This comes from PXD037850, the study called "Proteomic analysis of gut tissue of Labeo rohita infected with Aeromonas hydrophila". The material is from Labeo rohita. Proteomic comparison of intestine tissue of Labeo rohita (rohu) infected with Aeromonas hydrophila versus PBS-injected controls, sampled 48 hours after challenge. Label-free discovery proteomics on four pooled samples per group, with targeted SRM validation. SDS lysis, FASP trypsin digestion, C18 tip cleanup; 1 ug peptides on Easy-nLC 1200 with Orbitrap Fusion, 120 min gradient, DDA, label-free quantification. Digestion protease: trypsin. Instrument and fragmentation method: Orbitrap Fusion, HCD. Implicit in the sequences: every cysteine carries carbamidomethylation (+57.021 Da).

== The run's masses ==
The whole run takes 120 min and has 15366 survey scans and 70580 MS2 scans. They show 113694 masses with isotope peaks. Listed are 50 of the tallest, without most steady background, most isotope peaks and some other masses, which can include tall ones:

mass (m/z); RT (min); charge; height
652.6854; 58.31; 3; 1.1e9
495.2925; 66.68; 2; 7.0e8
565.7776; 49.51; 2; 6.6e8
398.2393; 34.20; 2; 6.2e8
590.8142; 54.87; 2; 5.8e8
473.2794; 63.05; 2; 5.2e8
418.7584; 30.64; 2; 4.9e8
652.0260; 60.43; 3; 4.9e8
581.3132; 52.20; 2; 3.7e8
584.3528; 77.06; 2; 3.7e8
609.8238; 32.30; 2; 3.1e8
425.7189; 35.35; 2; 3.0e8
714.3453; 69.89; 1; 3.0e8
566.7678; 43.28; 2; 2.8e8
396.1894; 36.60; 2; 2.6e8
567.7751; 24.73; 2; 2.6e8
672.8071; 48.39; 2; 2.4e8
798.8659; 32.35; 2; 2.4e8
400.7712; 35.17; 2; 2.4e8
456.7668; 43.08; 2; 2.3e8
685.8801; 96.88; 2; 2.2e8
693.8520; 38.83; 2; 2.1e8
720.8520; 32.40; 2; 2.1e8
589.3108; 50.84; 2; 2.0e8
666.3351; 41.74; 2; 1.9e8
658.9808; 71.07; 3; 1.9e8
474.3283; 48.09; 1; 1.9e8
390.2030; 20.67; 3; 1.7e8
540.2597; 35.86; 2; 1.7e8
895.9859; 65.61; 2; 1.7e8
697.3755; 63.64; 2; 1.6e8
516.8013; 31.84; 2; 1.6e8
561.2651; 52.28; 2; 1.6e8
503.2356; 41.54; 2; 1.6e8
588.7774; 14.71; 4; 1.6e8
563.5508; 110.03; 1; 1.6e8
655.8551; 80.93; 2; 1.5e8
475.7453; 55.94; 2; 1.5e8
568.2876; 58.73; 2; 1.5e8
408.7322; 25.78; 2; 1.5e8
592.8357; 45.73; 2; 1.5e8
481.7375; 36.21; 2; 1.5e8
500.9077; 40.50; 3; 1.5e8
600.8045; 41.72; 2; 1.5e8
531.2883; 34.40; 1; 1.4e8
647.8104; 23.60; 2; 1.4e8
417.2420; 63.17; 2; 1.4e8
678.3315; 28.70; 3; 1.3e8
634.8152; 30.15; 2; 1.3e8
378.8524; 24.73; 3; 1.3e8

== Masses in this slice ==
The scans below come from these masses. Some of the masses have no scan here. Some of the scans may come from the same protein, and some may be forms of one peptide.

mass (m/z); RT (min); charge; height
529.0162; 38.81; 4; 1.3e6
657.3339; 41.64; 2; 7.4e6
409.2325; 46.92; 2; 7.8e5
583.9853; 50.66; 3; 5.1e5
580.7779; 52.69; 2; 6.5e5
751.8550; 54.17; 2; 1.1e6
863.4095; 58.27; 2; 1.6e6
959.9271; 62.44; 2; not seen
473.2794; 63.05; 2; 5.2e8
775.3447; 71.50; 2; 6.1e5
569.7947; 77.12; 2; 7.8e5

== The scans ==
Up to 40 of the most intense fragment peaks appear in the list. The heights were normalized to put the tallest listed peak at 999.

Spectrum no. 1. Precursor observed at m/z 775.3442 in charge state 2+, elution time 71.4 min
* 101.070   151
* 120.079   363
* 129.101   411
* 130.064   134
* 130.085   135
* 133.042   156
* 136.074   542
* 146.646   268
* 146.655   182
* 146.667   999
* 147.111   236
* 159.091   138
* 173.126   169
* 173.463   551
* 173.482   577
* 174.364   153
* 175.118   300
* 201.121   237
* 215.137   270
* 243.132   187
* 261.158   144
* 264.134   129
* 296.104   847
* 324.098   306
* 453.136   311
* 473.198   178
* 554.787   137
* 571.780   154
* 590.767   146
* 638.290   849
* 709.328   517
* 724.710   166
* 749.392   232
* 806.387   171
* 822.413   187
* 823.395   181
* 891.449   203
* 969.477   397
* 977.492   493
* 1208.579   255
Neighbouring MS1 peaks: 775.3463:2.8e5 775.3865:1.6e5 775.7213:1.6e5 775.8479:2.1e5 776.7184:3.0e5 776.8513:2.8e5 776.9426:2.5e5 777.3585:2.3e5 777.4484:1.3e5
Matched peaks: 147.111 -> y(1), 638.290 -> y(5), 709.328 -> y(6), 822.413 -> y(7), 969.477 -> y(8), 324.098 -> b(2), 453.136 -> b(3), 129.101 -> y(1)-H2O, 130.085 -> y(1)-NH3, 1208.579 -> y(10)-H2O, 133.042 -> a(1), 296.104 -> a(2), 261.158 -> int. FL, 101.070 -> immonium Q, 120.079 -> immonium F, 136.074 -> immonium Y
Peptide: CYEQFLAPSCFK 99%

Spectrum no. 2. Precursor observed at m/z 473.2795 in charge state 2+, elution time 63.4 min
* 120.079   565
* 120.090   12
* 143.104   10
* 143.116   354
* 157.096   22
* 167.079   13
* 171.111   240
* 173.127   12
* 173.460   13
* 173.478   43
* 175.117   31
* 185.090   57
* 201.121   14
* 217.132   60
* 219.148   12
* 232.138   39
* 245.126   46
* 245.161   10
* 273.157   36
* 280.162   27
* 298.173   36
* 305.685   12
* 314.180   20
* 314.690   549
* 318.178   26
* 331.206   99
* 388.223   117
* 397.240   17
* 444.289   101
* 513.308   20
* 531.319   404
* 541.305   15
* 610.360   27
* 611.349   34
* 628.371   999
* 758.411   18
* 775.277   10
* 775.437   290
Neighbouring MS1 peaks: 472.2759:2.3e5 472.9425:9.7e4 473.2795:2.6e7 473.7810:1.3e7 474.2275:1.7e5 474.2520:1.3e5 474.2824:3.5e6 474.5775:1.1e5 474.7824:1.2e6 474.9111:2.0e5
Matched peaks: 175.117 -> y(1), 628.371 -> y(6), 314.690 -> y(6) 2+, 775.437 -> y(7), 388.223 -> y(7) 2+, 171.111 -> b(2), 318.178 -> b(3), 610.360 -> y(6)-H2O, 611.349 -> y(6)-NH3, 305.685 -> y(6)-H2O 2+, 758.411 -> y(7)-NH3, 143.116 -> a(2), 120.079 -> immonium F
Peptide: LGFSGLPVR 40%

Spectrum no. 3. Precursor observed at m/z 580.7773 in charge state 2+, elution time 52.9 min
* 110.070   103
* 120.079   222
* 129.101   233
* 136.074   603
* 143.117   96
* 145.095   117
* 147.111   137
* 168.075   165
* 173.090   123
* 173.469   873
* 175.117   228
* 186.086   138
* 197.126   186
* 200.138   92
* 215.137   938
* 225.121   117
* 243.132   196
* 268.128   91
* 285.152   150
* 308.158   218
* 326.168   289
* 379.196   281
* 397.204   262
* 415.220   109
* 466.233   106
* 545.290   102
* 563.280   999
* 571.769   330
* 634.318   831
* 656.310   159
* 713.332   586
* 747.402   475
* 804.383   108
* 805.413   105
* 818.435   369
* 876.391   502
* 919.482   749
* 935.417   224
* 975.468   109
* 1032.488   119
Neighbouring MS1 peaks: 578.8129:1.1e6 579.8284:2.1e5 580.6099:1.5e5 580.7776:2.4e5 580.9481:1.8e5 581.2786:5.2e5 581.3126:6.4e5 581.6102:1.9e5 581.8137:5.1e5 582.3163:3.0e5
Matched peaks: 175.117 -> y(1), 656.310 -> y(5), 713.332 -> y(6), 876.391 -> y(7), 975.468 -> y(8), 1032.488 -> y(9), 186.086 -> b(2), 285.152 -> b(3), 168.075 -> b(2)-H2O, 268.128 -> b(3)-NH3, 571.769 -> p-H2O 2+, 120.079 -> immonium F, 136.074 -> immonium Y
Peptide: QGVYGGYFNR 99%
Probably mixed in: EITALAPSTMK (2+), giving 147.111 -> y(1), 243.132 -> b(2), 379.196 -> y(3), 466.233 -> y(4), 563.280 -> y(5), 634.318 -> y(6), 747.402 -> y(7), 818.435 -> y(8), 919.482 -> y(9)

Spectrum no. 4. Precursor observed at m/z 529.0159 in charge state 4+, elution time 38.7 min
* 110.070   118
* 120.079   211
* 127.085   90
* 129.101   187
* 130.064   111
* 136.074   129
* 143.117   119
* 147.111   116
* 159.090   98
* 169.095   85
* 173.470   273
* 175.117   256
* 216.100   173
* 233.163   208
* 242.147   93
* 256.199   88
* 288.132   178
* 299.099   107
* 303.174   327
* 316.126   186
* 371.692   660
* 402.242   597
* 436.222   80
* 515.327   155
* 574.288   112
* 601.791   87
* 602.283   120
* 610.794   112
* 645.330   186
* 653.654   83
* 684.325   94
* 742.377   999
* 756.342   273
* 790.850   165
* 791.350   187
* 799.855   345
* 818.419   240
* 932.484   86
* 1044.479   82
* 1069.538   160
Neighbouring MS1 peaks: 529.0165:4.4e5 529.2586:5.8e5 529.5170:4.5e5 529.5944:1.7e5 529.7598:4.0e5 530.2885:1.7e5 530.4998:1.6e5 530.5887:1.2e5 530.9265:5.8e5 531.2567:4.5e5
Matched peaks: 175.117 -> y(1), 303.174 -> y(2), 402.242 -> y(3), 515.327 -> y(4), 1044.479 -> y(9), 653.654 -> y(17) 3+, 932.484 -> b(9), 1069.538 -> b(10), 756.342 -> b(14) 2+, 799.855 -> b(15) 2+, 790.850 -> b(15)-H2O 2+, 127.085 -> a(2), 110.070 -> immonium H, 791.350 -> b(15)-H2O 2+ isotope
Peptide: GPERPAPQVHPDDDSLVQR 90%

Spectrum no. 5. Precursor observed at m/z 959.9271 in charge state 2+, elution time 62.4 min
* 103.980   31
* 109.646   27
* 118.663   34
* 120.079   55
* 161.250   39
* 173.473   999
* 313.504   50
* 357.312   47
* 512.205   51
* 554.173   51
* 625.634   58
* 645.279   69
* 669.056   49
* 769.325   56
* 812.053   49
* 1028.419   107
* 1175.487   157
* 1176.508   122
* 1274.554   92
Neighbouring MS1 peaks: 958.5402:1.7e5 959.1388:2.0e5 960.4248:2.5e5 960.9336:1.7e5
Matched peaks: 769.325 -> y(6), 1028.419 -> y(8), 1175.487 -> y(9), 1274.554 -> y(10), 645.279 -> b(6), 120.079 -> immonium F
Peptide: SLDSNQVFCVCNQGYK 90%

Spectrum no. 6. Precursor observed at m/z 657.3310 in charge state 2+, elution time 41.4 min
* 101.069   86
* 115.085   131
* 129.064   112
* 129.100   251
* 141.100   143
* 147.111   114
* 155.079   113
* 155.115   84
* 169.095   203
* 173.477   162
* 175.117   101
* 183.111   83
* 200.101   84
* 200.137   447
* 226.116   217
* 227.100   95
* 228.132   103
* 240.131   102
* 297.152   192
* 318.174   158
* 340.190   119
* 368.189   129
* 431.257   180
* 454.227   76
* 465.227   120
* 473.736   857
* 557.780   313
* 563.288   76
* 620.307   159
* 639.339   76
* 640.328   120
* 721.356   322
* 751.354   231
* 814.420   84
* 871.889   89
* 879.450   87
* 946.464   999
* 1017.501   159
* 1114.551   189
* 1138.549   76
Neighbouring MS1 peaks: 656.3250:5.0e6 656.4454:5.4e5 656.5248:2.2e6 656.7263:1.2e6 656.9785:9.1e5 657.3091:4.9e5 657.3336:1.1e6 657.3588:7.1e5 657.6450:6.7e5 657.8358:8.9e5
Matched peaks: 175.117 -> y(1), 563.288 -> y(5), 620.307 -> y(6), 721.356 -> y(7), 946.464 -> y(9), 473.736 -> y(9) 2+, 1017.501 -> y(10), 1114.551 -> y(11), 557.780 -> y(11) 2+, 129.064 -> b(2), 200.101 -> b(3), 297.152 -> b(4), 368.189 -> b(5), 465.227 -> y(9)-NH3 2+, 101.069 -> a(2), 141.100 -> int. AP-CO, 155.079 -> int. GP, 169.095 -> int. AP, 226.116 -> int. PQ, 240.131 -> int. APA
Peptide: AGAPAPQTGPSFGR 99%

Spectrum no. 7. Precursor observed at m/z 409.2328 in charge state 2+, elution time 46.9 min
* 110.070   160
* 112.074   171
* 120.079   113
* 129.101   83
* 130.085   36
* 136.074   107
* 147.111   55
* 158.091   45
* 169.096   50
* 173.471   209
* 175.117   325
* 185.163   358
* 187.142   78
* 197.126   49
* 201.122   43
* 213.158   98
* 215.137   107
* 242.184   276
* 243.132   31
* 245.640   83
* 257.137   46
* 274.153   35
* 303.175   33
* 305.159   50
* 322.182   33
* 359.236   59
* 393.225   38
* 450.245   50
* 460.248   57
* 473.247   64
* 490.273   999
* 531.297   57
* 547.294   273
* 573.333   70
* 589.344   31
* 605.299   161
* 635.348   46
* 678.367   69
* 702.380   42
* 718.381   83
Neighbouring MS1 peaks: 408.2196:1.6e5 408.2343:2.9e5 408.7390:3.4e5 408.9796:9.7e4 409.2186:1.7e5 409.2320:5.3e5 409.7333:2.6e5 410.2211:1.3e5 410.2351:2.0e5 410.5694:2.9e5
Matched peaks: 175.117 -> y(1), 322.182 -> y(2), 393.225 -> y(3), 490.273 -> y(4), 245.640 -> y(4) 2+, 605.299 -> y(5), 718.381 -> y(6), 213.158 -> b(2), 158.091 -> y(1)-NH3, 305.159 -> y(2)-NH3, 473.247 -> y(4)-NH3, 185.163 -> a(2), 169.096 -> int. PA, 120.079 -> immonium F
Peptide: VLDPAFR 99%

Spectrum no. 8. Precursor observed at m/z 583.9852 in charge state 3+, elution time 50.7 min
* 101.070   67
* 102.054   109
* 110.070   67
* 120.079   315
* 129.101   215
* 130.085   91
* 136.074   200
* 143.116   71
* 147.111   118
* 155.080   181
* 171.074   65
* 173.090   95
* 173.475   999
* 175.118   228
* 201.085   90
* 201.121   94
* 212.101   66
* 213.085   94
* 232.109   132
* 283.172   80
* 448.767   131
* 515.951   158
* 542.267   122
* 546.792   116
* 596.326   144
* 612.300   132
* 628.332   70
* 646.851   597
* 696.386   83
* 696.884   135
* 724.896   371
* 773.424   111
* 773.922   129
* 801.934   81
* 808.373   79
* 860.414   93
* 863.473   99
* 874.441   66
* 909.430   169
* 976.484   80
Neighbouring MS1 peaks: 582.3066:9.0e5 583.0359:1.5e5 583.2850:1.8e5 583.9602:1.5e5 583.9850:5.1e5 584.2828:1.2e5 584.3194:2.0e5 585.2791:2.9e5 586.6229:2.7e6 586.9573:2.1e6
Matched peaks: 175.118 -> y(1), 546.792 -> y(9) 2+, 596.326 -> y(10) 2+, 646.851 -> y(11) 2+, 696.386 -> y(12) 2+, 724.896 -> y(13) 2+, 773.424 -> y(14) 2+, 515.951 -> y(14) 3+, 801.934 -> y(15) 2+, 976.484 -> y(8)-NH3, 212.101 -> int. GPG, 101.070 -> immonium Q, 120.079 -> immonium F, 696.884 -> y(12) 2+ isotope, 773.922 -> y(14) 2+ isotope
Peptide: FGPGVTVVPRPQPQDR 98%

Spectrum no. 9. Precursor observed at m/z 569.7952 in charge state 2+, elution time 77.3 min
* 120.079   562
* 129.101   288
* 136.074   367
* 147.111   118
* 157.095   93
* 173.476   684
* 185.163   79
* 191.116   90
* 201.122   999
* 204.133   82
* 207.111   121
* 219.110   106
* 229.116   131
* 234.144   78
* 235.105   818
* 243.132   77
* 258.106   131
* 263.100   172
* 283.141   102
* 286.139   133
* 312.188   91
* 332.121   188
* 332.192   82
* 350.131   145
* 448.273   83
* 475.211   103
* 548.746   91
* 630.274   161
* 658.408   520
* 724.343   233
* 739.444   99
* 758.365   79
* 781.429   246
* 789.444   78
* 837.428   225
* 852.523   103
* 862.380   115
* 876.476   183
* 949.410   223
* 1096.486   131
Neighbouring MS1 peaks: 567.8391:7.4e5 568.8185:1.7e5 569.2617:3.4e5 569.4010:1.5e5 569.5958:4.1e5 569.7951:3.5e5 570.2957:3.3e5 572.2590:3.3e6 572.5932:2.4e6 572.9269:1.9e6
Matched peaks: 147.111 -> y(1), 234.144 -> y(2), 448.273 -> y(4), 658.408 -> y(6), 789.444 -> y(7), 876.476 -> y(8), 263.100 -> b(2), 350.131 -> b(3), 129.101 -> y(1)-H2O, 332.121 -> b(3)-H2O, 235.105 -> a(2), 312.188 -> int. PLT, 120.079 -> immonium F
Peptide: DFSMPLTISK 99%
Probably mixed in: DIFAYFSGDKDDQGK (3+), giving 204.133 -> y(2), 229.116 -> b(2), 332.192 -> y(3), 862.380 -> y(8), 949.410 -> y(9), 1096.486 -> y(10)

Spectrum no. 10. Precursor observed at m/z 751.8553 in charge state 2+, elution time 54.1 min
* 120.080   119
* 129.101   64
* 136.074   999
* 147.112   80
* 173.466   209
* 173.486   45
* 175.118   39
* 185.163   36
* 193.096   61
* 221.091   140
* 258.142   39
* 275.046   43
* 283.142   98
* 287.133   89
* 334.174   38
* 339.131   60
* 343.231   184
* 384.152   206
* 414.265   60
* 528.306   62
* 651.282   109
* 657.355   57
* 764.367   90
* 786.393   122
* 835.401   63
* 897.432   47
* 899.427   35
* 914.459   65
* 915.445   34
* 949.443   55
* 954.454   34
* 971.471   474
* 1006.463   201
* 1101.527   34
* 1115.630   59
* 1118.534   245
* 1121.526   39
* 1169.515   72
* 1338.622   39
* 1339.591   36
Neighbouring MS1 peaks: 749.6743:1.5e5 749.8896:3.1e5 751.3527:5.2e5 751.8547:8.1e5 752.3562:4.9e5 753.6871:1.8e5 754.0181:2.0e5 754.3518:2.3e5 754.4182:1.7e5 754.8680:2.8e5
Matched peaks: 175.118 -> y(1), 651.282 -> y(5), 764.367 -> y(6), 835.401 -> y(7), 949.443 -> y(8), 1006.463 -> y(9), 1169.515 -> y(10), 334.174 -> b(3), 136.074 -> immonium Y
Peptide: LGYYGNALTQSCR 98%
Probably mixed in: YGYFGQEENAPVK (2+), giving 147.112 -> y(1), 221.091 -> b(2), 343.231 -> y(3), 384.152 -> b(3), 414.265 -> y(4), 528.306 -> y(5), 657.355 -> y(6), 786.393 -> y(7), 971.471 -> y(9), 1118.534 -> y(10), 1338.622 -> y(12)

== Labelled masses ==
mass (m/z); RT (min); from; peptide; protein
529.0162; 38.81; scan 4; GPERPAPQVHPDDDSLVQR; PDZ and LIM domain 5-like isoform X1 (A0A498MHG1)
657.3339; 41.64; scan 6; AGAPAPQTGPSFGR; PDZ and LIM domain 5-like isoform X1 (A0A498MHG1)
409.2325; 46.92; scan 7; VLDPAFR; Laminin subunit beta-2 (A0A498N3Q6)
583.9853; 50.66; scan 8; FGPGVTVVPRPQPQDR; Laminin subunit beta-2 (A0A498N3Q6)
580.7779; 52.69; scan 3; QGVYGGYFNR; EIF3C
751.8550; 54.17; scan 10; LGYYGNALTQSCR; Laminin subunit beta-2 (A0A498N3Q6)
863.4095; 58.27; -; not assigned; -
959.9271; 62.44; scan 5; SLDSNQVFCVCNQGYK; Laminin subunit beta-2 (A0A498N3Q6)
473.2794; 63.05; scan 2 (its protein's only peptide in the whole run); LGFSGLPVR (only a guess); EMILIN-2-like protein (A0A498LGG4), if the peptide is right (rests on one peptide)
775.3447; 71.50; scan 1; CYEQFLAPSCFK; PDZ and LIM domain 5-like isoform X1 (A0A498MHG1)
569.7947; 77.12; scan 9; DFSMPLTISK; PDZ and LIM domain 5-like isoform X1 (A0A498MHG1)

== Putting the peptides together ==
- Scans 1, 4, 6 and 9: 4 peptides of PDZ and LIM domain 5-like isoform X1 (ROHU_007228, A0A498MHG1). These scans cover residues 23-32, 395-408, 416-434 and 488-499 of its 614 residues.
- Scans 5, 7, 8 and 10: 4 peptides of Laminin subunit beta-2 (ROHU_019868, A0A498N3Q6). These scans cover residues 426-432, 780-795, 1152-1167 and 1230-1242 of its 2005 residues.